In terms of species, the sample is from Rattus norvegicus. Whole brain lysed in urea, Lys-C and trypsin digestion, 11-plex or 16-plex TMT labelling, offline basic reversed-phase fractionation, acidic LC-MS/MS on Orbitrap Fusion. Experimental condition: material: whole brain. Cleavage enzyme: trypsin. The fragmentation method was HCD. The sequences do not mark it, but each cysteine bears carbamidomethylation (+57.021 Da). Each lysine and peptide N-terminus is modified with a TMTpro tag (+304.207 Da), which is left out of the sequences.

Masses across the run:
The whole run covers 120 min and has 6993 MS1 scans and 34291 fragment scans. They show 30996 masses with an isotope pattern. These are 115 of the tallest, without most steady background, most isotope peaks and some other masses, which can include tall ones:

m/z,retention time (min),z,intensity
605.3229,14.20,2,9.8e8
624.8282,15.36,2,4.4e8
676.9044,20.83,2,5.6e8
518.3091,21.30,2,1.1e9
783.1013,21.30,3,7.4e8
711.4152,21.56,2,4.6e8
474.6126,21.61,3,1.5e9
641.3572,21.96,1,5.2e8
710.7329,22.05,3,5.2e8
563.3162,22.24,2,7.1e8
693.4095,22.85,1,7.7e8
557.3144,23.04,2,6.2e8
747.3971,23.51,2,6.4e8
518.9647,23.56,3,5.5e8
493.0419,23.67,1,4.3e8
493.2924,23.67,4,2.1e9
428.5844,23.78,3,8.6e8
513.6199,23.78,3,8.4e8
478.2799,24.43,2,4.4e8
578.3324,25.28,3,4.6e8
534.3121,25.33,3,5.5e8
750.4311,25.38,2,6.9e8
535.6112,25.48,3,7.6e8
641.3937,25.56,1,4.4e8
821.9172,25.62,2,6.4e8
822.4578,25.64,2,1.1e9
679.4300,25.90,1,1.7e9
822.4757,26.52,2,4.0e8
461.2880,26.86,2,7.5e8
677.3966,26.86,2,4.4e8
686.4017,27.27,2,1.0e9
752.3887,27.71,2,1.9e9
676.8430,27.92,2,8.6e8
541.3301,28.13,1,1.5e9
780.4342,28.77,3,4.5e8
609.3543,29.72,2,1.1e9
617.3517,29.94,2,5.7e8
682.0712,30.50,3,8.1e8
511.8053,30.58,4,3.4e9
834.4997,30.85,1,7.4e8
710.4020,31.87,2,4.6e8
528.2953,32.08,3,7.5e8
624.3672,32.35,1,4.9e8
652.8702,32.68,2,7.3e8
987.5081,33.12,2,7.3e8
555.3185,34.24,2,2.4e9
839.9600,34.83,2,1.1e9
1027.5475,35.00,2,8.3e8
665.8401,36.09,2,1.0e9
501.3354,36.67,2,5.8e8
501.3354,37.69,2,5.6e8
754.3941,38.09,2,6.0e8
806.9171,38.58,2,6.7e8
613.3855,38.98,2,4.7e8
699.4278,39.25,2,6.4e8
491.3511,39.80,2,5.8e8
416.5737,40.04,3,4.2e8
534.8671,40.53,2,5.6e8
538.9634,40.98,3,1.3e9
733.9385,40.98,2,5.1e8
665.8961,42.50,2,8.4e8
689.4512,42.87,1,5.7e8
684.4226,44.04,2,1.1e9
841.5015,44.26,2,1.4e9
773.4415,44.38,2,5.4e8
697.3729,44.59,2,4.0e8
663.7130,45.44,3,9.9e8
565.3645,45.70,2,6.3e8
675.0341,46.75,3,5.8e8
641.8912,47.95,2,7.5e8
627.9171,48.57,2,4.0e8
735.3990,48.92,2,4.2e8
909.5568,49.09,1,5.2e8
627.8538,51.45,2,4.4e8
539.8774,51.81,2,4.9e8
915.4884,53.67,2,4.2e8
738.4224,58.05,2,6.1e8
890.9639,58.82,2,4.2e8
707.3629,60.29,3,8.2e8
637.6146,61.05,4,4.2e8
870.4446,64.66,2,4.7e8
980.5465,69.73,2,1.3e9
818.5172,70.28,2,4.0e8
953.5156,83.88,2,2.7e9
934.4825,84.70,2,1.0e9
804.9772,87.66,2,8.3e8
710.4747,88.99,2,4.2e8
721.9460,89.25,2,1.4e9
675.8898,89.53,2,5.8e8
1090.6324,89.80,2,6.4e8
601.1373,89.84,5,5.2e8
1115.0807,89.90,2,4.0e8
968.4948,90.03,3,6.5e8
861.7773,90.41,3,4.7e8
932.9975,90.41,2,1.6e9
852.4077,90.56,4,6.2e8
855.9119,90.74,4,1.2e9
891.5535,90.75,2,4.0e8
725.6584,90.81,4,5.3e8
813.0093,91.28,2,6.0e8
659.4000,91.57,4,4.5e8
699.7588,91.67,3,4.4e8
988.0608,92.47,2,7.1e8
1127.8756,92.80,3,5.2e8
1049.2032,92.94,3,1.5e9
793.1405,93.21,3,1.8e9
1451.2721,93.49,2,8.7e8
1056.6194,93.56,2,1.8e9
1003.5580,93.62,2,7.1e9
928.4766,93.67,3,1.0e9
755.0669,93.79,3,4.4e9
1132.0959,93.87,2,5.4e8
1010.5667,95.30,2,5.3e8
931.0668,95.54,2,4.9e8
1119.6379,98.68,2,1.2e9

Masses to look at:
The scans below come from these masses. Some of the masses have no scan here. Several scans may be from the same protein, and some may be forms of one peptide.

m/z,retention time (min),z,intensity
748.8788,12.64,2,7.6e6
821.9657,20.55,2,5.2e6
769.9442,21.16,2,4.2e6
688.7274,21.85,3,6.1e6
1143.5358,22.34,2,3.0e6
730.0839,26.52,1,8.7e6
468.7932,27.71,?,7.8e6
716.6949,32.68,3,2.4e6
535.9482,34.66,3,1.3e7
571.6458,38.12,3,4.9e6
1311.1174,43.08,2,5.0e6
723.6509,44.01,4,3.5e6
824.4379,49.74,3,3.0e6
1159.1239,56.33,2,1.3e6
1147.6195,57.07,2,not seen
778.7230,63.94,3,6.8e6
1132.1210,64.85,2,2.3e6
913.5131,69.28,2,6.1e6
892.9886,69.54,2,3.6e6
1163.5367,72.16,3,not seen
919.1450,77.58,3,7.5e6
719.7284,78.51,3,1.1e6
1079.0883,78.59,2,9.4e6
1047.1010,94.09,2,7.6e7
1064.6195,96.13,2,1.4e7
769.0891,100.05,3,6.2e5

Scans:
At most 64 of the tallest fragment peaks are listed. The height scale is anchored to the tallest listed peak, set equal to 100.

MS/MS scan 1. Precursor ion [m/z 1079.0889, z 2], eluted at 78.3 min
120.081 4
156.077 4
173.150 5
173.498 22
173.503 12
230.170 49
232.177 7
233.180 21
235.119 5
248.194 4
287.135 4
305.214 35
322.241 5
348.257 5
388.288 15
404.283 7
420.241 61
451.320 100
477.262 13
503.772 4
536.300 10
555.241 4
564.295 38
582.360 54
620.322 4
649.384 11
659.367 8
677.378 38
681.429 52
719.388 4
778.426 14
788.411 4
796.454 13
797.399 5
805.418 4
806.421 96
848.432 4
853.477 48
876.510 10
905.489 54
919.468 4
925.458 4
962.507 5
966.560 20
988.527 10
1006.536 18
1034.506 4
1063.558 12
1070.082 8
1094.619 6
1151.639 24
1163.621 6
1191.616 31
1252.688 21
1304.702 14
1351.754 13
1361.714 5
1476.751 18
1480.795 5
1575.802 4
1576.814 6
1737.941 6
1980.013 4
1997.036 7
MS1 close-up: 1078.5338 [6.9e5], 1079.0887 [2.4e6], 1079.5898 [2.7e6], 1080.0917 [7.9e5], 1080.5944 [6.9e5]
Matched peaks:
451.32 y1 +K
582.36 y2 +M
681.43 y3 +V
796.45 y4 +D
853.48 y5 +G
966.56 y6 +L
1094.62 y7 +Q
1151.64 y8 +G
1252.69 y9 +T
1351.75 y10 +V
1480.80 y11 +E
1737.94 y14 +GSL
420.24 b1 +D
477.26 b2 +G
564.30 b3 +S
677.38 b4 +L
806.42 b5 +E
905.49 b6 +V
1006.54 b7 +T
1063.56 b8 +G
1191.62 b9 +Q
1304.70 b10 +L
1361.71 b11 +G
1476.75 b12 +D
659.37 b4-18
788.41 b5-18
988.53 b7-18
536.30 a3
649.38 a4
778.43 a5
1163.62 a9
1070.08 p-18(2+)
287.14 internal TGQ
305.21 cleaved tag
Proposed peptides:
- DGSLEVTGQLGDVMK (0.99)

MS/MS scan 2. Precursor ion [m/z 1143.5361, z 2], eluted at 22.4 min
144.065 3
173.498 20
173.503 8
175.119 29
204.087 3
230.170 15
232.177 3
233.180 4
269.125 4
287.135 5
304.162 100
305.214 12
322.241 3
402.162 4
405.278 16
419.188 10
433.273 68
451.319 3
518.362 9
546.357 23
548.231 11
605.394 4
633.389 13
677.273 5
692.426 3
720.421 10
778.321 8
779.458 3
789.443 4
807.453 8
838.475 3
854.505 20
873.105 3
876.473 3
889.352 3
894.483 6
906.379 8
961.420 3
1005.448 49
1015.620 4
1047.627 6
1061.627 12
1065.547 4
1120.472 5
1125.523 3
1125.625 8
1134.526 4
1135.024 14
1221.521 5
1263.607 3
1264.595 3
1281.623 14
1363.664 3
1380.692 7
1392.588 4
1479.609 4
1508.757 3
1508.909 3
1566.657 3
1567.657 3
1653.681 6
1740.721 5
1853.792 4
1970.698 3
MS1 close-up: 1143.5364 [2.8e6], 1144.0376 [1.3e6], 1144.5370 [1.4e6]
Matched peaks:
175.12 y1 +R
304.16 y2 +E
419.19 y3 +D
548.23 y4 +E
677.27 y5 +E
778.32 y6 +T
906.38 y7 +Q
1005.45 y8 +V
1120.47 y9 +D
1221.52 y10 +T
1392.59 y12 +GN
1479.61 y13 +S
1566.66 y14 +S
1653.68 y15 +S
1740.72 y16 +S
1853.79 y17 +L
433.27 b1 +Q
546.36 b2 +L
633.39 b3 +S
720.42 b4 +S
807.45 b5 +S
894.48 b6 +S
1065.55 b8 +GN
1281.62 b10 +TD
1380.69 b11 +V
1508.76 b12 +Q
287.14 y2-17
402.16 y3-17
889.35 y7-17
789.44 b5-18
876.47 b6-18
1263.61 b10-18
1264.60 b10-17
1363.66 b11-17
405.28 a1
518.36 a2
605.39 a3
692.43 a4
779.46 a5
1134.53 p-18(2+)
1135.02 p-17(2+)
305.21 cleaved tag
1567.66 y14 isotope
Proposed peptides:
- QLSSSSGNTDVQTEEDER (0.99)

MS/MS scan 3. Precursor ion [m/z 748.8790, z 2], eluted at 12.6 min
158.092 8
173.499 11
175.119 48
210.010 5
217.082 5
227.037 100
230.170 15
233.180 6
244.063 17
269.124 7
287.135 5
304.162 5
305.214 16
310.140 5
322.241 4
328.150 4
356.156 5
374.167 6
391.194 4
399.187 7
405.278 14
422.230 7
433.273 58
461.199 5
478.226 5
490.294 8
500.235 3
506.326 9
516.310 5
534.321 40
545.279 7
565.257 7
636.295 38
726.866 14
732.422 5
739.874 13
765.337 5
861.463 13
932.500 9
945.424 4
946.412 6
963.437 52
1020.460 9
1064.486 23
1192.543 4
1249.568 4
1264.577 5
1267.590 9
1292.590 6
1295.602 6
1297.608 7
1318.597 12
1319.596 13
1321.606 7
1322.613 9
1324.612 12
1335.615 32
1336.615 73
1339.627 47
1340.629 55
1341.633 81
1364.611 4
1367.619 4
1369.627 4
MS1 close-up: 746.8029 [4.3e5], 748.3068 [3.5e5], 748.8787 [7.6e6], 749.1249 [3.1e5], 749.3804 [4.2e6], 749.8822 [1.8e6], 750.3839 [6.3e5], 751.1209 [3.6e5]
Matched peaks:
175.12 y1 +R
304.16 y2 +E
391.19 y3 +S
478.23 y4 +S
565.26 y5 +S
636.30 y6 +A
765.34 y7 +E
963.44 y9 +PT
1064.49 y10 +T
433.27 b1 +Q
534.32 b2 +T
732.42 b4 +PT
861.46 b5 +E
932.50 b6 +A
158.09 y1-17
287.14 y2-17
374.17 y3-17
461.20 y4-17
310.14 y6-17(2+)
945.42 y9-18
946.41 y9-17
516.31 b2-18
405.28 a1
506.33 a2
739.87 p-18(2+)
328.15 internal PTE
399.19 internal PTEA
305.21 cleaved tag
Proposed peptides:
- QTPTEASSSER (0.99)

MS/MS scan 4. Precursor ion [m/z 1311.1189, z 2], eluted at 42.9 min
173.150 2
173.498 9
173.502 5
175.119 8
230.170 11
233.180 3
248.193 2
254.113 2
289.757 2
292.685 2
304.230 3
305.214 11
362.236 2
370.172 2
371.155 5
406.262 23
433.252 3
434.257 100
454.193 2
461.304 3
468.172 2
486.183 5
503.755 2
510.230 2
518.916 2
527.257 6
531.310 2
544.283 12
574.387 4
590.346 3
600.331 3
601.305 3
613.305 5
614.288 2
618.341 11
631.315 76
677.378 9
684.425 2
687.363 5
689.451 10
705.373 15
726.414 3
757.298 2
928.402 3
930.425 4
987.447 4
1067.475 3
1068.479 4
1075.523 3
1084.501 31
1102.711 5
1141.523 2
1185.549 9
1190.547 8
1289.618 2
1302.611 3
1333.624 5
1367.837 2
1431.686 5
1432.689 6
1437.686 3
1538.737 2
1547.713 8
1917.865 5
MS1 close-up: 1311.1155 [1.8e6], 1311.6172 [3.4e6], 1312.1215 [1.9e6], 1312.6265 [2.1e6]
Matched peaks:
175.12 y1 +R
544.28 y5
631.32 y6 +S
930.43 y9 +PSD
987.45 y10 +G
1084.50 y11 +P
1185.55 y12 +T
1431.69 y14 +VF
434.26 b1 +E
531.31 b2 +P
618.34 b3 +S
705.37 b4 +S
1075.52 b8
1190.55 b9 +D
1289.62 b10 +V
527.26 y5-17
613.31 y6-18
614.29 y6-17
1067.48 y11-17
600.33 b3-18
687.36 b4-18
406.26 a1
590.35 a3
677.38 a4
1302.61 p-17(2+)
370.17 internal PGSQ
371.16 internal PGTD
454.19 internal PGPSD
486.18 internal PGTDD
305.21 cleaved tag
1432.69 y14 isotope
Proposed peptides:
- EPSSPGTDDVFTPGPSDSPGSQR (0.99)

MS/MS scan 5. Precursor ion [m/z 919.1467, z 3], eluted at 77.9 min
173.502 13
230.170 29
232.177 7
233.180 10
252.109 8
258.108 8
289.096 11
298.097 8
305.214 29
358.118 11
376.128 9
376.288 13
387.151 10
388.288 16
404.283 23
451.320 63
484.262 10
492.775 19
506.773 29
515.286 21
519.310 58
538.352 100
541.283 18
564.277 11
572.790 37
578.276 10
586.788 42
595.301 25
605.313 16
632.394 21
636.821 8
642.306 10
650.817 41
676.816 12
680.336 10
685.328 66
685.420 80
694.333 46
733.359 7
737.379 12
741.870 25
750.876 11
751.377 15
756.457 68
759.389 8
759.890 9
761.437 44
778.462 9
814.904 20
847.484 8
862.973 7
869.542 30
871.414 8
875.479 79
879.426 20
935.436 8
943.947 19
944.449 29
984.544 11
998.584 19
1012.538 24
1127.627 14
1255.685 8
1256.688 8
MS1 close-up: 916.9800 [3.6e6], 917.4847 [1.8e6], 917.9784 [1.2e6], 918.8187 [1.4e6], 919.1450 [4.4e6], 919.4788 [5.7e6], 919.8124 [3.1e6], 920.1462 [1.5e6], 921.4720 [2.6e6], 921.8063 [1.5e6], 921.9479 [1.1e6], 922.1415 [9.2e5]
Matched peaks:
451.32 y1 +K
538.35 y2 +S
685.42 y3 +F
756.46 y4 +A
869.54 y5 +L
998.58 y6 +E
1127.63 y7 +E
1255.69 y8 +Q
404.28 b1 +V
519.31 b2 +D
632.39 b3 +L
761.44 b4 +E
875.48 b5 +N
1012.54 b6 +H
506.77 b6(2+)
586.79 b7(2+) +C
650.82 b8(2+) +Q
694.33 b9(2+) +S
750.88 b10(2+) +L
814.90 b11(2+) +Q
879.43 b12(2+) +E
943.95 b13(2+) +E
578.28 b7-17(2+)
642.31 b8-17(2+)
685.33 b9-18(2+)
741.87 b10-18(2+)
935.44 b13-17(2+)
376.29 a1
847.48 a5
984.54 a6
252.11 internal NH
258.11 internal QE
289.10 internal CQ
298.10 internal HC
358.12 internal CQS-18
376.13 internal CQS
387.15 internal QEE
305.21 cleaved tag
751.38 b10(2+) isotope
944.45 b13(2+) isotope
1256.69 y8 isotope
Proposed peptides:
- VDLENHCQSLQEELAFSK (0.99)

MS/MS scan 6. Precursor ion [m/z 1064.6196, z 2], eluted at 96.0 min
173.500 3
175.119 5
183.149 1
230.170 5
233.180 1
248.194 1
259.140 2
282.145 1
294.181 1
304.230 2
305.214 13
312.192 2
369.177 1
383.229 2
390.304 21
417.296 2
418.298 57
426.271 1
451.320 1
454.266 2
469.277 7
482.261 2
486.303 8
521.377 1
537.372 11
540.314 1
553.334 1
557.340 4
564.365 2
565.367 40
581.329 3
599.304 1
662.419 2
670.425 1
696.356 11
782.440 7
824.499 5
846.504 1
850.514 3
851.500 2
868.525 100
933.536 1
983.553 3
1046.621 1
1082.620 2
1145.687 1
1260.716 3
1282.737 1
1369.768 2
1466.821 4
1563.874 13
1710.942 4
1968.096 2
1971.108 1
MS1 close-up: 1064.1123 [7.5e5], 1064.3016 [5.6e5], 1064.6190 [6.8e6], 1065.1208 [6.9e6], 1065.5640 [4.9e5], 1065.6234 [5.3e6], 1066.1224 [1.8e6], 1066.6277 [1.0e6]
Matched peaks:
175.12 y1 +R
486.30 y4 +PLT
557.34 y5 +A
670.43 y6 +L
868.53 y8 +PT
983.55 y9 +D
1082.62 y10 +V
1282.74 y12 +SL
1369.77 y13 +S
1466.82 y14 +P
1563.87 y15 +P
782.44 y15(2+)
1710.94 y16 +F
418.30 b1 +L
565.37 b2 +F
662.42 b3 +P
846.50 b5 +PS
933.54 b6 +S
1046.62 b7 +L
1145.69 b8 +V
1260.72 b9 +D
259.14 y2-17
469.28 y4-17
540.31 y5-17
850.51 y8-18
851.50 y8-17
390.30 a1
537.37 a2
282.15 internal PPS
294.18 internal PTL-18
312.19 internal PTL
369.18 internal PPSS
383.23 internal PTLA
482.26 internal PPSSL
581.33 internal PPSSLV
599.30 internal PSSLVD
305.21 cleaved tag
Proposed peptides:
- LFPPSSLVDPTLAPLTR (0.99)

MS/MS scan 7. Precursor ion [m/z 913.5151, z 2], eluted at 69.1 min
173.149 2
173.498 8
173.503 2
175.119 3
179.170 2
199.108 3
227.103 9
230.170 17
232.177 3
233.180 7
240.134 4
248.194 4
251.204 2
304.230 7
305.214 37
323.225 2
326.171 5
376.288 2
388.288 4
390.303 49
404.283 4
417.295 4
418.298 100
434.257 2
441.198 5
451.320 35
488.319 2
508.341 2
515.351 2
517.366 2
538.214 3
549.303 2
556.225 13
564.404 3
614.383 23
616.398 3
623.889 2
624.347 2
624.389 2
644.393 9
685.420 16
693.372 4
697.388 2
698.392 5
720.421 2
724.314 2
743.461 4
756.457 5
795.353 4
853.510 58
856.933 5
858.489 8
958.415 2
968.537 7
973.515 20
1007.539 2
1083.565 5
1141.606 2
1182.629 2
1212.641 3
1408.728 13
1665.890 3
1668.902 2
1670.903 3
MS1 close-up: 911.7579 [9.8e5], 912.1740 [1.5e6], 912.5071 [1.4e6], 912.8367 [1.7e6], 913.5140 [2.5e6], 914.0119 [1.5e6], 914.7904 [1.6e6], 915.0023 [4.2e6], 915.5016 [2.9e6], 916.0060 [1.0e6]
Matched peaks:
451.32 y1 +K
614.38 y2 +Y
685.42 y3 +A
756.46 y4 +A
853.51 y5 +P
968.54 y6 +D
1083.57 y7 +D
1182.63 y8 +V
1408.73 y10 +PE
418.30 b1 +L
515.35 b2 +P
644.39 b3 +E
743.46 b4 +V
858.49 b5 +D
973.52 b6 +D
1141.61 b8 +PA
1212.64 b9 +A
390.30 a1
616.40 a3
199.11 internal PE-28
227.10 internal PE
240.13 internal PAA
326.17 internal PEV
441.20 internal PEVD
556.23 internal PEVDD
305.21 cleaved tag
Proposed peptides:
- LPEVDDPAAYK (0.99)

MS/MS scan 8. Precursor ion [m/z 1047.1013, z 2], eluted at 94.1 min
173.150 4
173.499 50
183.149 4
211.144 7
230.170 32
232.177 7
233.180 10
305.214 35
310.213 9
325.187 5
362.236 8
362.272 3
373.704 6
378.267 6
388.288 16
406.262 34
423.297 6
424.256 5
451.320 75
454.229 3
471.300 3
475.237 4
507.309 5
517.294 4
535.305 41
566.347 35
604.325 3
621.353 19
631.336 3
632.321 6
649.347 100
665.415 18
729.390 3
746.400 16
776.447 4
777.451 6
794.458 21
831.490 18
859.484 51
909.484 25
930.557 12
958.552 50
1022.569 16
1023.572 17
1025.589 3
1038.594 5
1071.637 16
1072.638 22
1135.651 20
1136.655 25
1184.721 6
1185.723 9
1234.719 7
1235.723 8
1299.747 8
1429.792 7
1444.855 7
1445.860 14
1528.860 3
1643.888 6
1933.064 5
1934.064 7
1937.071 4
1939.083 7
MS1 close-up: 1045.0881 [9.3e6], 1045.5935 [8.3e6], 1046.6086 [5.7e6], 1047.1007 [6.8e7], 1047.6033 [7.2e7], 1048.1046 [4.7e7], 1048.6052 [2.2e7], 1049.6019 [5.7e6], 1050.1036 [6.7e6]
Matched peaks:
451.32 y1 +K
566.35 y2 +D
665.42 y3 +V
794.46 y4 +E
909.48 y5 +D
1022.57 y6 +I
1135.65 y7 +L
1234.72 y8 +V
1444.86 y10 +PL
406.26 b1 +T
535.31 b2 +E
649.35 b3 +N
746.40 b4 +P
859.48 b5 +L
958.55 b6 +V
1071.64 b7 +L
1184.72 b8 +I
1299.75 b9 +D
776.45 y4-18
517.29 b2-18
631.34 b3-18
632.32 b3-17
378.27 a1
507.31 a2
621.35 a3
831.49 a5
930.56 a6
1038.59 p-17(2+)
183.15 internal PL-28
211.14 internal PL
310.21 internal PLV
325.19 internal NPL
423.30 internal PLVL
424.26 internal NPLV
454.23 internal ENPL
305.21 cleaved tag
1023.57 y6 isotope
1136.66 y7 isotope
1235.72 y8 isotope
Proposed peptides:
- TENPLVLIDEVDK (0.99)

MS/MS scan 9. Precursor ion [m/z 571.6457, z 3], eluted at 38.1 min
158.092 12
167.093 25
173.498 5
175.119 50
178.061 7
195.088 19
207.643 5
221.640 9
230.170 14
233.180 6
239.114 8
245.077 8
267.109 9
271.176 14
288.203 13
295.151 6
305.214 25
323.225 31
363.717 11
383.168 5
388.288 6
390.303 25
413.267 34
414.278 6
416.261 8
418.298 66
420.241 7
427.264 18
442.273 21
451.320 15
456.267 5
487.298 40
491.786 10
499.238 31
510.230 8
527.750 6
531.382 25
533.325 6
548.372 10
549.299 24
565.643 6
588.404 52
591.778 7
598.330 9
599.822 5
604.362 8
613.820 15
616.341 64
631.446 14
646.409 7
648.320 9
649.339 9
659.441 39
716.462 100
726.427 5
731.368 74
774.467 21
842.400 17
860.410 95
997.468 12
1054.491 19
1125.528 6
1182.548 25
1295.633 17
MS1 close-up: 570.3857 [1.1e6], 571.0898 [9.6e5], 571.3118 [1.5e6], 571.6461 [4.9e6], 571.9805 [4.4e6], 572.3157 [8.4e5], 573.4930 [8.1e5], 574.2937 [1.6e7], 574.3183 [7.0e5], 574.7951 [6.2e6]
Matched peaks:
175.12 y1 +R
288.20 y2 +L
416.26 y3 +Q
487.30 y4 +A
616.34 y5 +E
731.37 y6 +D
860.41 y7 +E
997.47 y8 +H
499.24 y8(2+)
1054.49 y9 +G
527.75 y9(2+)
1125.53 y10 +A
1182.55 y11 +G
591.78 y11(2+)
1295.63 y12 +L
648.32 y12(2+)
418.30 b1 +L
531.38 b2 +L
588.40 b3 +G
659.44 b4 +A
716.46 b5 +G
427.26 b6(2+) +H
491.79 b7(2+) +E
549.30 b8(2+) +D
613.82 b9(2+) +E
649.34 b10(2+) +A
158.09 y1-17
271.18 y2-17
598.33 y5-18
842.40 y7-18
390.30 a1
631.45 a4
565.64 p-18(3+)
167.09 internal GH-28
195.09 internal GH
239.11 internal HE-28
245.08 internal ED
267.11 internal HE
305.21 cleaved tag
Proposed peptides:
- LLGAGHEDEAQLR (0.99)

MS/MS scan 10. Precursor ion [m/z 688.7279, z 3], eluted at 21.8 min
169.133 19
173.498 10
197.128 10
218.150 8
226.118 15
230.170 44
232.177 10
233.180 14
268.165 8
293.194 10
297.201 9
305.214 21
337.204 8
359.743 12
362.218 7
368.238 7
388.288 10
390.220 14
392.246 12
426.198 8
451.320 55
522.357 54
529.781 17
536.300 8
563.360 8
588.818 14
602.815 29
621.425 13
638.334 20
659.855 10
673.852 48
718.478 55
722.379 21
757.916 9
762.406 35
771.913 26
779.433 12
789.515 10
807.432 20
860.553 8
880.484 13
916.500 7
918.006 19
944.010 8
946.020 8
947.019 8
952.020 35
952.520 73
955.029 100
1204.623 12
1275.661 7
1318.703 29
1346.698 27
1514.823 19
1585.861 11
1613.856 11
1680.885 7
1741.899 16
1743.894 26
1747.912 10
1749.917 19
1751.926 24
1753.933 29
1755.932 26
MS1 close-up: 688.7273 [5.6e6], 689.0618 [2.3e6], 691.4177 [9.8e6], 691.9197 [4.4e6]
Matched peaks:
451.32 y1 +K
522.36 y2 +A
621.43 y3 +V
718.48 y4 +P
359.74 y4(2+)
789.52 y5 +A
860.55 y6 +A
392.25 b1 +S
536.30 b3 +GS
779.43 b5 +SR
390.22 b5(2+)
1204.62 b9
602.82 b9(2+)
1275.66 b10 +A
638.33 b10(2+)
1346.70 b11 +A
673.85 b11(2+)
722.38 b12(2+) +P
771.91 b13(2+) +V
1613.86 b14 +A
807.43 b14(2+)
762.41 b5-17
529.78 b8-17(2+)
1318.70 a11
1585.86 a14
169.13 internal PV-28
197.13 internal PV
226.12 internal PQ
268.17 internal APV
426.20 internal PQAE
305.21 cleaved tag
Proposed peptides:
- SGSSRPQAEAAPVAK (0.99)

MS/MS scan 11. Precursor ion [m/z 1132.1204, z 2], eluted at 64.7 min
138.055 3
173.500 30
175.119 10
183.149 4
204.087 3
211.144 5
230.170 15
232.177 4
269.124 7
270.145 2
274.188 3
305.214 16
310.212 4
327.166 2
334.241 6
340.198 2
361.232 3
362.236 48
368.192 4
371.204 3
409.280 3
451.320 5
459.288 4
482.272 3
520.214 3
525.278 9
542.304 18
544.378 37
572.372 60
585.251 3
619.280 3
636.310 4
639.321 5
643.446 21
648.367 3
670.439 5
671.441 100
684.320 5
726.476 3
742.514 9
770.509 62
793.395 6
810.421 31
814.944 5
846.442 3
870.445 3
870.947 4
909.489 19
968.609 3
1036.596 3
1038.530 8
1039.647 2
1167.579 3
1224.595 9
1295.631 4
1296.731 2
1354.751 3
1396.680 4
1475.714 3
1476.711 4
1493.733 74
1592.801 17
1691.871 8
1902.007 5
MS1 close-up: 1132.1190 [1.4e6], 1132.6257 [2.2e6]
Matched peaks:
175.12 y1 +R
274.19 y2 +V
542.30 y5 +PGN
810.42 y8 +PGN
909.49 y9 +V
1038.53 y10 +E
1167.58 y11 +E
1224.60 y12 +G
1295.63 y13 +A
1396.68 y14 +T
1493.73 y15 +P
1592.80 y16 +V
1691.87 y17 +V
846.44 y17(2+)
1902.01 y19 +PI
362.24 b1 +G
459.29 b2 +P
572.37 b3 +I
671.44 b4 +V
770.51 b5 +V
968.61 b7 +PT
1039.65 b8 +A
1354.75 b11 +GEE
371.20 y3-17
525.28 y5-17
639.32 y6-17
793.40 y8-17
1475.71 y15-18
1476.71 y15-17
334.24 a1
544.38 a3
643.45 a4
742.51 a5
183.15 internal PI-28
211.14 internal PI
269.12 internal PGN
270.15 internal PTA
310.21 internal PIV
327.17 internal PTAG
368.19 internal VPGN
409.28 internal PIVV
585.25 internal PTAGEE
305.21 cleaved tag
Proposed peptides:
- GPIVVPTAGEEVPGNPGNVR (0.99)

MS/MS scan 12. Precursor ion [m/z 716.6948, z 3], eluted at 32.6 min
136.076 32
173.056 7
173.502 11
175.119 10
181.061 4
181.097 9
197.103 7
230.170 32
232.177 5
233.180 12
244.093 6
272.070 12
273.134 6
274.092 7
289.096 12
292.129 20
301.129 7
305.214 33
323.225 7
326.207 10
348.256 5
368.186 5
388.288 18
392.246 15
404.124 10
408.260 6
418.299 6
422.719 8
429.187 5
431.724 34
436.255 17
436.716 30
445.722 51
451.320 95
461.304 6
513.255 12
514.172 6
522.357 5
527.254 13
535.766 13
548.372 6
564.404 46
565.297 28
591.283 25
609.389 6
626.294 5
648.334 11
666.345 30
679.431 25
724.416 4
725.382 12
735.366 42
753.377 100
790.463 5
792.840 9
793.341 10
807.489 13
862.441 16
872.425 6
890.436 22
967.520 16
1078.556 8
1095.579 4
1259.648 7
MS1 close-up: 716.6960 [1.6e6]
Matched peaks:
451.32 y1 +K
564.40 y2 +L
679.43 y3 +D
807.49 y4 +Q
967.52 y5 +C
1095.58 y6 +Q
436.26 b1 +M
565.30 b2 +E
666.35 b3 +T
753.38 b4 +S
890.44 b5 +H
445.72 b5(2+)
527.25 b6(2+) +Y
591.28 b7(2+) +Q
792.84 b10(2+) +CQD
790.46 y4-17
1078.56 y6-17
648.33 b3-18
735.37 b4-18
872.43 b5-18
436.72 b5-18(2+)
408.26 a1
725.38 a4
862.44 a5
244.09 internal QD
273.13 internal HY-28
289.10 internal QC
292.13 internal YQ
301.13 internal HY
404.12 internal CQD
429.19 internal HYQ
136.08 Y immonium
305.21 cleaved tag
793.34 b10(2+) isotope
Proposed peptides:
- METSHYQCQDLK (0.99)

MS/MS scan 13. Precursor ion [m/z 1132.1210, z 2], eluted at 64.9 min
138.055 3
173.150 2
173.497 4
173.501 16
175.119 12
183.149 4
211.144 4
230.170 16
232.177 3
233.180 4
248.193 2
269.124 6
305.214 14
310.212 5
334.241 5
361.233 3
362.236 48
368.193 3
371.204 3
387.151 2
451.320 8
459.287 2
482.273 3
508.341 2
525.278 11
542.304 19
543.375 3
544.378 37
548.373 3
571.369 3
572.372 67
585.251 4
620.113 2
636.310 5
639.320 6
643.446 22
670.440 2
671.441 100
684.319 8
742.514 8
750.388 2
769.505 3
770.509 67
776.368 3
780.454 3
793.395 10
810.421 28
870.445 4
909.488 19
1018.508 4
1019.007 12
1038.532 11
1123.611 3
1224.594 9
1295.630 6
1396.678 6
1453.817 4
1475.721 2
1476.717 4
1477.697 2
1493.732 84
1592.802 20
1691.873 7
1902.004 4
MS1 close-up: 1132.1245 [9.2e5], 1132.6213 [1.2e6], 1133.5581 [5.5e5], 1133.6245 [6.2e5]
Same precursor as scan 11 and at about the same time. Recurring here: that scan's y10, y12, y13, y14, y15, y16, y17 and y19.
Matched peaks:
175.12 y1 +R
542.30 y5
810.42 y8 +PGN
909.49 y9 +V
1038.53 y10 +E
1224.59 y12 +GE
1295.63 y13 +A
1396.68 y14 +T
1493.73 y15 +P
1592.80 y16 +V
1691.87 y17 +V
1902.00 y19 +PI
362.24 b1 +G
459.29 b2 +P
572.37 b3 +I
671.44 b4 +V
770.51 b5 +V
1453.82 b12
371.20 y3-17
525.28 y5-17
639.32 y6-17
793.40 y8-17
1475.72 y15-18
1476.72 y15-17
334.24 a1
544.38 a3
643.45 a4
742.51 a5
1123.61 p-17(2+)
183.15 internal PI-28
211.14 internal PI
269.12 internal PGN
310.21 internal PIV
368.19 internal VPGN
387.15 internal AGEE
585.25 internal PTAGEE
305.21 cleaved tag
Proposed peptides:
- GPIVVPTAGEEVPGNPGNVR (0.99)

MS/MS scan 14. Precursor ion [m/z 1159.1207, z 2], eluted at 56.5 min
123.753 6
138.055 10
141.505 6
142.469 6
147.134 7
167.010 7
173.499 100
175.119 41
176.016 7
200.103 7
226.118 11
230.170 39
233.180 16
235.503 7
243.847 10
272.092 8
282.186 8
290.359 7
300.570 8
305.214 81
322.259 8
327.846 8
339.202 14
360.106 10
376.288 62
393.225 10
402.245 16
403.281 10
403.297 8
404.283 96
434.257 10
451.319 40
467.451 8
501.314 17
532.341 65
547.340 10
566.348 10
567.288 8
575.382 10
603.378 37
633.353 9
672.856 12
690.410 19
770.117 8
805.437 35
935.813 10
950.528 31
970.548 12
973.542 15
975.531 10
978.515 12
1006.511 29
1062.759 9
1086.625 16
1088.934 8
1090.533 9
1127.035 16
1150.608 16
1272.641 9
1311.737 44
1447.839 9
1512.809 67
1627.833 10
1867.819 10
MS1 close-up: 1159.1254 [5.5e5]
Matched peaks:
175.12 y1 +R
402.25 y3 +QV
501.31 y4 +V
973.54 y9
1086.63 y10 +L
1311.74 y12 +PQ
1512.81 y15 +GGS
1627.83 y16 +D
404.28 b1 +V
532.34 b2 +Q
603.38 b3 +A
690.41 b4 +S
805.44 b5 +D
1006.51 b8 +GGS
376.29 a1
575.38 a3
978.52 a8
1150.61 p-17(2+)
200.10 internal QA
226.12 internal PQ
339.20 internal PQL
305.21 cleaved tag
Proposed peptides:
- VQASDGGSPQLSSNALVQVR (0.99)

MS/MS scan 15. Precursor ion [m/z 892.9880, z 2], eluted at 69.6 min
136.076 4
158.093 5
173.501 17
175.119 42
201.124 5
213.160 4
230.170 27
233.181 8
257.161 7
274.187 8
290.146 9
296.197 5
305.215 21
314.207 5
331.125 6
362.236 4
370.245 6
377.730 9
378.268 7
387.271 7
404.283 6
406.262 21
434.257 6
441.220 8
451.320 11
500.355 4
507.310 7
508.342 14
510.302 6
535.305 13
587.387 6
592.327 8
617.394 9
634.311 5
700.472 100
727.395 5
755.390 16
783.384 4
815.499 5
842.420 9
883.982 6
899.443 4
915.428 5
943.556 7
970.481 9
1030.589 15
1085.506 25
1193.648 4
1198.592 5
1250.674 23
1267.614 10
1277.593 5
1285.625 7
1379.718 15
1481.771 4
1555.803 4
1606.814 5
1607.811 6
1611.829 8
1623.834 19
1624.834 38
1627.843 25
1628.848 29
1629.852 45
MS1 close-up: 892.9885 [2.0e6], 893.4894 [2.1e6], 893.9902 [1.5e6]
Matched peaks:
175.12 y1 +R
274.19 y2 +V
387.27 y3 +I
500.36 y4 +I
587.39 y5 +S
700.47 y6 +I
815.50 y7 +D
943.56 y9 +GA
1030.59 y10 +S
1193.65 y11 +Y
1250.67 y12 +G
1379.72 y13 +E
406.26 b1 +T
535.31 b2 +E
592.33 b3 +G
755.39 b4 +Y
842.42 b5 +S
899.44 b6 +G
970.48 b7 +A
1085.51 b8 +D
1198.59 b9 +I
1285.63 b10 +S
158.09 y1-17
257.16 y2-17
370.25 y3-17
1267.61 b10-18
378.27 a1
507.31 a2
727.40 a4
883.98 p-18(2+)
201.12 internal IS
213.16 internal IV
296.20 internal ISI-18
314.21 internal ISI
331.13 internal SGAD
136.08 Y immonium
305.22 cleaved tag
Proposed peptides:
- TEGYSGADISIIVR (0.99)

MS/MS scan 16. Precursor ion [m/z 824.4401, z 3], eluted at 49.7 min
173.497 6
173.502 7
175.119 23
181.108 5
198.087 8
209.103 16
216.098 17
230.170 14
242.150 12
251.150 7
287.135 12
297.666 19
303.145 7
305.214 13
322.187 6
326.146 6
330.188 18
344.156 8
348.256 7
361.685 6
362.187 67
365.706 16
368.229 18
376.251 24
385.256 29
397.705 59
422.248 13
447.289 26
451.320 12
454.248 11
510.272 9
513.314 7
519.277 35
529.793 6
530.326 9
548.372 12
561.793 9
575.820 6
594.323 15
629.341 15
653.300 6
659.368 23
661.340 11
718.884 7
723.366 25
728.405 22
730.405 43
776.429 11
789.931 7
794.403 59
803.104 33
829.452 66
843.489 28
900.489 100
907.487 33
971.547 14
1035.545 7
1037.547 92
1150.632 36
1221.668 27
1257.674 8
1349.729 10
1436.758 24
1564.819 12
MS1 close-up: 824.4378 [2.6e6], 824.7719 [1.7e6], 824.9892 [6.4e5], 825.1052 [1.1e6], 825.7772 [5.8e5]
Matched peaks:
175.12 y1 +R
385.26 y3 +PL
513.31 y4 +Q
728.41 y6 +SQ
829.45 y7 +T
900.49 y8 +A
1037.55 y9 +H
519.28 y9(2+)
1150.63 y10 +L
575.82 y10(2+)
1221.67 y11 +A
1349.73 y12 +Q
1436.76 y13 +S
718.88 y13(2+)
1564.82 y14 +Q
376.25 b1 +A
447.29 b2 +A
594.32 b3 +M(ox)
723.37 b4 +E
794.40 b5 +A
907.49 b6 +L
1035.55 b7 +Q
368.23 y3-17
510.27 y9-18(2+)
530.33 b3-64
659.37 b4-64
730.41 b5-64
843.49 b6-64
971.55 b7-64
1257.67 b10-64
348.26 a1
803.10 p-64(3+)
181.11 internal HA-28
198.09 internal QS-18
209.10 internal HA
216.10 internal QS
242.15 internal LQ
251.15 internal LH
287.14 internal SQA
322.19 internal ALH
326.15 internal QSQ-18
344.16 internal QSQ
305.21 cleaved tag
Proposed peptides:
- AAM(ox)EALQSQALHATSQQPLR (0.99)

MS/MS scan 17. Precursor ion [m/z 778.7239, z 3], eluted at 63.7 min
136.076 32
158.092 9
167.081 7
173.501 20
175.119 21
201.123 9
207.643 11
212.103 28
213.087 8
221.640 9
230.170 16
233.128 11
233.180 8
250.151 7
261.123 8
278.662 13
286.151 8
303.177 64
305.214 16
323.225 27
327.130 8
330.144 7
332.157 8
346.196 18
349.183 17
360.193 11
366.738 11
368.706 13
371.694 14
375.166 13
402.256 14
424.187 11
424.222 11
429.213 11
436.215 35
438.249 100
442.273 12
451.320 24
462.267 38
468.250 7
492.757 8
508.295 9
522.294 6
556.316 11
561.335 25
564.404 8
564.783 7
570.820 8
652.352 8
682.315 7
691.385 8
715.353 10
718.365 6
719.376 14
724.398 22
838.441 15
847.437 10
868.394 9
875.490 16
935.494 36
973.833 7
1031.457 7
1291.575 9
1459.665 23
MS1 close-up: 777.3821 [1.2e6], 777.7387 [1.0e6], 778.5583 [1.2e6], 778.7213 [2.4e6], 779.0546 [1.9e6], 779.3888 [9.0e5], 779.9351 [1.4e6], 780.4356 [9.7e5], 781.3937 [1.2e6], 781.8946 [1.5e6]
Matched peaks:
175.12 y1 +R
303.18 y2 +Q
682.32 y5 +YTD
868.39 y6 +W
1031.46 y7 +Y
1291.58 y9 +PY
1459.67 y11 +PA
875.49 b5
438.25 b5(2+)
522.29 b7(2+) +PA
570.82 b8(2+) +P
652.35 b9(2+) +Y
158.09 y1-17
286.15 y2-17
424.19 internal PYY
429.21 internal PAPY
136.08 Y immonium
305.21 cleaved tag
Proposed peptides:
- REGIDPAPYYWYTDQR (0.99)

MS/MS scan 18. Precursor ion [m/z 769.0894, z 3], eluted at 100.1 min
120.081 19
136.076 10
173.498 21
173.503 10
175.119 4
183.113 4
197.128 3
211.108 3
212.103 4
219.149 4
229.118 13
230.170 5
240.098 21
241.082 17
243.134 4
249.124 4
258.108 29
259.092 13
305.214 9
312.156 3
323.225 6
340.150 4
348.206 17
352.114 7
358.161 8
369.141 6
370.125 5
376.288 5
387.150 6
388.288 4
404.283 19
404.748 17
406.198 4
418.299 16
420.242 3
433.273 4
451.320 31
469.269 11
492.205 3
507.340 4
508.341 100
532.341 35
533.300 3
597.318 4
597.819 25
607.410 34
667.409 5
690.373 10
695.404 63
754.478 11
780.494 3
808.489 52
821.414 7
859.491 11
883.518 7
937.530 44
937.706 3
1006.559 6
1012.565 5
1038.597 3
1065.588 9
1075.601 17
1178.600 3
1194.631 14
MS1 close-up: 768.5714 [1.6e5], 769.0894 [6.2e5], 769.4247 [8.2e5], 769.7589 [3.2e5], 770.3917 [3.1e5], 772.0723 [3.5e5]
Matched peaks:
451.32 y1 +K
508.34 y2 +G
607.41 y3 +V
754.48 y4 +F
883.52 y5 +E
1012.57 y6 +E
404.28 b1 +V
532.34 b2 +Q
695.40 b3 +Y
808.49 b4 +L
937.53 b5 +E
1065.59 b6 +Q
1194.63 b7 +E
376.29 a1
667.41 a3
780.49 a4
211.11 internal EV-18
229.12 internal EV
240.10 internal EQ-18
241.08 internal EE-18
243.13 internal LE
258.11 internal EQ
259.09 internal EE
340.15 internal EVE-18
358.16 internal EVE
369.14 internal EQE-18
387.15 internal EQE
406.20 internal YLE
120.08 F immonium
136.08 Y immonium
305.21 cleaved tag
Proposed peptides:
- VQYLEQEVEEFVGK (0.99)

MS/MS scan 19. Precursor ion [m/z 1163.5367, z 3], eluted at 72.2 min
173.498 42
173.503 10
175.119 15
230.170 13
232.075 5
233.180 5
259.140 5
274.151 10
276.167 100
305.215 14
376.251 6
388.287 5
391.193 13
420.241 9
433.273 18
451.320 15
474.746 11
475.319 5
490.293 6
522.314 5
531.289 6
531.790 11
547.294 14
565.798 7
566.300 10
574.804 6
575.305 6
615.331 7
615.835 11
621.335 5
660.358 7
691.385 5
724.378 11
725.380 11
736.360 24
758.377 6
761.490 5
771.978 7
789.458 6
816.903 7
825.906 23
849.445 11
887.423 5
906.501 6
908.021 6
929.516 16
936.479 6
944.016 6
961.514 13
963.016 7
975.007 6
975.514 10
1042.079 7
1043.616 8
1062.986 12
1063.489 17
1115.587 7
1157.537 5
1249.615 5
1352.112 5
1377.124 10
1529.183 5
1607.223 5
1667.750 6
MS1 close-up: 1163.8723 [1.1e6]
Matched peaks:
175.12 y1 +R
276.17 y2 +T
391.19 y3 +D
547.29 y4 +R
274.15 y4(2+)
825.91 y13(2+)
1062.99 y17(2+)
1377.12 y23(2+)
433.27 b1 +Q
490.29 b2 +G
621.34 b3 +M
736.36 b4 +D
849.45 b5 +L
936.48 b6 +S
1249.62 b9 +ANQ
1607.22 b25(2+)
259.14 y2-17
758.38 y6-17
887.42 y7-17
816.90 y13-18(2+)
1157.54 p-18(3+)
305.22 cleaved tag
1063.49 y17(2+) isotope
Proposed peptides:
- QGMDLSANQDEETDQETFQLEIDRDTR (0.99)

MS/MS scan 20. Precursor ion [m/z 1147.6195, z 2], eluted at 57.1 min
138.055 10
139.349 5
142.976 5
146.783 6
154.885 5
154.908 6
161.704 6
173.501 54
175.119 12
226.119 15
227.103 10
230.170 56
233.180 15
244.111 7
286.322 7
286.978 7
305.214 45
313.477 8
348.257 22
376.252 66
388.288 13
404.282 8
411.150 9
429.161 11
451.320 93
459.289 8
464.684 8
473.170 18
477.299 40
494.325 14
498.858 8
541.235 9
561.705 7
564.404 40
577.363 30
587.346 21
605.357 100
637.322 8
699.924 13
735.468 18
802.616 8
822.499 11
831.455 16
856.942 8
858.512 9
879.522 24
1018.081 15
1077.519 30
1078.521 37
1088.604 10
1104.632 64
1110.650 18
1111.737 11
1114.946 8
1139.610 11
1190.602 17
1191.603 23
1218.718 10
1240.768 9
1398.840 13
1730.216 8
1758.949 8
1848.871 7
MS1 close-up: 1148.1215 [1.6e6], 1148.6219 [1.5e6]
Matched peaks:
451.32 y1 +K
564.40 y2 +L
735.47 y4 +GN
822.50 y5 +S
879.52 y6 +G
1104.63 y8 +PQ
376.25 b1 +A
477.30 b2 +T
605.36 b3 +Q
831.46 b5 +PE
1077.52 b7 +MD
1190.60 b8 +L
459.29 b2-18
587.35 b3-18
348.26 a1
577.36 a3
226.12 internal QP
227.10 internal PE
473.17 internal PEMD
541.24 internal PQGSGN
305.21 cleaved tag
1078.52 b7 isotope
1191.60 b8 isotope
Proposed peptides:
- ATQPEMDLPQGSGNLK (0.99)

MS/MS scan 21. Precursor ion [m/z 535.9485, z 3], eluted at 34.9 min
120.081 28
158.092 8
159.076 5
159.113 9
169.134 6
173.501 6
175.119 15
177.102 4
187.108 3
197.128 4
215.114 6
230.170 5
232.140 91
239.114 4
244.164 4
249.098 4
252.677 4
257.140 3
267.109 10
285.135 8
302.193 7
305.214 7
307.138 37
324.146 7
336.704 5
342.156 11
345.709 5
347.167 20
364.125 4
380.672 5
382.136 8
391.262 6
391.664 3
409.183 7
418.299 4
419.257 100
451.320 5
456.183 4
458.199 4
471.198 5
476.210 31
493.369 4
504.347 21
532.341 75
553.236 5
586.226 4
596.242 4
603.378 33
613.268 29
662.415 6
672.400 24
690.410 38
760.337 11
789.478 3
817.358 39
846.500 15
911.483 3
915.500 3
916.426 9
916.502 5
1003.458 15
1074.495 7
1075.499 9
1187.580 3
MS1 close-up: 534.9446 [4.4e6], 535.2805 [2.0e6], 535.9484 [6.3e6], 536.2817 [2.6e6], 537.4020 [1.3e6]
Matched peaks:
175.12 y1 +R
232.14 y2 +G
347.17 y3 +D
476.21 y4 +E
613.27 y5 +H
307.14 y5(2+)
760.34 y6 +F
380.67 y6(2+)
817.36 y7 +G
409.18 y7(2+)
916.43 y8 +V
1003.46 y9 +S
1074.50 y10 +A
1187.58 y11 +I
419.26 b1 +N
532.34 b2 +I
603.38 b3 +A
690.41 b4 +S
789.48 b5 +V
846.50 b6 +G
158.09 y1-17
215.11 y2-17
458.20 y4-18
596.24 y5-17
672.40 b4-18
391.26 a1
504.35 a2
662.42 a4
159.08 internal AS
159.11 internal SV-28
187.11 internal SV
239.11 internal HE-28
249.10 internal HE-18
257.14 internal FH-28
267.11 internal HE
285.14 internal FH
342.16 internal GFH
364.13 internal HED-18
382.14 internal HED
471.20 internal GFHE
120.08 F immonium
305.21 cleaved tag
1075.50 y10 isotope
Proposed peptides:
- NIASVGFHEDGR (0.99)

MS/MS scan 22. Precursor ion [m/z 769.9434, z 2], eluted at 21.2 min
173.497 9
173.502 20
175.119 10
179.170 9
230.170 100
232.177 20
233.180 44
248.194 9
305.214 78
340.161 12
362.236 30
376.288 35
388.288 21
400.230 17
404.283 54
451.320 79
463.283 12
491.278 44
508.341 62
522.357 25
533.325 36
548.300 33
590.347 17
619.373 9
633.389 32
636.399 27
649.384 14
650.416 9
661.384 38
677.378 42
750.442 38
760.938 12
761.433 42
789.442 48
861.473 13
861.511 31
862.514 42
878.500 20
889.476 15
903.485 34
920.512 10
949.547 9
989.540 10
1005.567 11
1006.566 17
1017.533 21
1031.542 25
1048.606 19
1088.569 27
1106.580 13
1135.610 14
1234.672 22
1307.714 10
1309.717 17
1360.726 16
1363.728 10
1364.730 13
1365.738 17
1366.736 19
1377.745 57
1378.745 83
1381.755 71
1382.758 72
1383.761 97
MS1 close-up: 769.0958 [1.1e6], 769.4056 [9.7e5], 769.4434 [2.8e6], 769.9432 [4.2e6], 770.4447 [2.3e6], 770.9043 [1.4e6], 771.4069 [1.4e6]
Matched peaks:
451.32 y1 +K
508.34 y2 +G
636.40 y3 +Q
750.44 y4 +N
878.50 y5 +Q
1048.61 y7 +GL
362.24 b1 +G
491.28 b2 +E
548.30 b3 +G
661.38 b4 +L
789.44 b5 +Q
903.49 b6 +N
1031.54 b7 +Q
1088.57 b8 +G
619.37 y3-17
861.47 y5-17
463.28 a2
633.39 a4
760.94 p-18(2+)
761.43 p-17(2+)
305.21 cleaved tag
Proposed peptides:
- GEGLQNQGK (0.99)

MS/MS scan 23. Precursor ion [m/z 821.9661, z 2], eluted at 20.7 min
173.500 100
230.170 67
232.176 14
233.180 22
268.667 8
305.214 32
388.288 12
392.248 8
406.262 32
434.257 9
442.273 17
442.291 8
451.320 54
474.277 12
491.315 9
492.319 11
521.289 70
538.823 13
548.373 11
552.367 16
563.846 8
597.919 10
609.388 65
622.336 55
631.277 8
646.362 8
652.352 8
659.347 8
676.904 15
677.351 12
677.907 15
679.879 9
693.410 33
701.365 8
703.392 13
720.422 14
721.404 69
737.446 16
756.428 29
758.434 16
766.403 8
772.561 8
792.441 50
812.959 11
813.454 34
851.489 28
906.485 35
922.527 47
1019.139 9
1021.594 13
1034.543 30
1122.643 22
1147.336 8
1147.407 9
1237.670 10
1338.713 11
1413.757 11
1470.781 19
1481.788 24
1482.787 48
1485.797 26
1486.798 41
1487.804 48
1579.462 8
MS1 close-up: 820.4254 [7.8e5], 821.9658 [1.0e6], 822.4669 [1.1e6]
Matched peaks:
451.32 y1 +K
552.37 y2 +T
609.39 y3 +G
737.45 y4 +Q
851.49 y5 +N
922.53 y6 +A
1021.59 y7 +V
1122.64 y8 +T
1237.67 y9 +D
406.26 b1 +T
521.29 b2 +D
622.34 b3 +T
721.40 b4 +V
792.44 b5 +A
906.49 b6 +N
1034.54 b7 +Q
720.42 y4-17
703.39 b4-18
693.41 a4
812.96 p-18(2+)
813.45 p-17(2+)
305.21 cleaved tag
Proposed peptides:
- TDTVANQGTK (0.99)

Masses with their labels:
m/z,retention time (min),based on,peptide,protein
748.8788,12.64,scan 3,QTPTEASSSER,Tsc22d1
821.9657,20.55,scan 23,TDTVANQGTK,Rrbp1
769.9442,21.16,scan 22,GEGLQNQGK,Rrbp1
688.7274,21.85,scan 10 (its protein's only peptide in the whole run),SGSSRPQAEAAPVAK,Zc3h11a (rests on one peptide)
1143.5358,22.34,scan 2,QLSSSSGNTDVQTEEDER,Clip1
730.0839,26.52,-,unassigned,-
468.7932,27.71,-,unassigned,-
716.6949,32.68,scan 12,METSHYQCQDLK,Clip1
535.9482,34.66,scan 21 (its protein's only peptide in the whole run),NIASVGFHEDGR,Mlst8 (rests on one peptide)
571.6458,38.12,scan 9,LLGAGHEDEAQLR,Sharpin
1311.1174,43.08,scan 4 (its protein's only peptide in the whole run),EPSSPGTDDVFTPGPSDSPGSQR,Slc9a1 (rests on one peptide)
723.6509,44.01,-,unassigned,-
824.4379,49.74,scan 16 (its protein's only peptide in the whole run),AAM(ox)EALQSQALHATSQQPLR,Septin8 (rests on one peptide)
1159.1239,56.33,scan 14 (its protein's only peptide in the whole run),VQASDGGSPQLSSNALVQVR,Pcdh8 (rests on one peptide)
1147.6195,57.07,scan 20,ATQPEMDLPQGSGNLK,Sharpin
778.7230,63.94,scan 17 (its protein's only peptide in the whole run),REGIDPAPYYWYTDQR,Nars1 (rests on one peptide)
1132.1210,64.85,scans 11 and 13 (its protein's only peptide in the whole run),GPIVVPTAGEEVPGNPGNVR,Agtpbp1 (rests on one peptide)
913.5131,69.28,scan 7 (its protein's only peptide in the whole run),LPEVDDPAAYK,Ptprn2 (rests on one peptide)
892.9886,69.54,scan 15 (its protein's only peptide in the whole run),TEGYSGADISIIVR,Vps4a (rests on one peptide)
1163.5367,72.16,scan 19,QGMDLSANQDEETDQETFQLEIDRDTR,Fscn1
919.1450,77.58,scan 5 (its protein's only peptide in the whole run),VDLENHCQSLQEELAFSK,Lmnb2 (rests on one peptide)
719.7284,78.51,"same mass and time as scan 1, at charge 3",DGSLEVTGQLGDVMK,Lonp1
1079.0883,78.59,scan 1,DGSLEVTGQLGDVMK,Lonp1
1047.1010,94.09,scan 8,TENPLVLIDEVDK,Lonp1
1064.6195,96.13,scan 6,LFPPSSLVDPTLAPLTR,Rims1 (or a close relative)
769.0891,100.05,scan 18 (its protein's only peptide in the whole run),VQYLEQEVEEFVGK,Bag4 (rests on one peptide)

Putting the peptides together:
- Scans 1 and 8: 2 peptides of Lon protease homolog, mitochondrial (Lonp1, Q924S5). These scans cover residues 572-584 and 787-801 of its 950 residues.
- Scans 2 and 12: 2 peptides of CAP-Gly domain-containing linker protein 1 (Clip1, Q9JK25). These scans cover residues 888-899 and 1180-1197 of its 1320 residues.
- Scans 9 and 20: 2 peptides of Sharpin (Sharpin, Q9EQL9). These scans cover residues 29-41 and 153-168 of its 381 residues.
- Scans 22 and 23: 2 peptides of Ribosome-binding protein 1 (Rrbp1, F1M853). These scans cover residues 392-400 and 592-601 of its 1453 residues.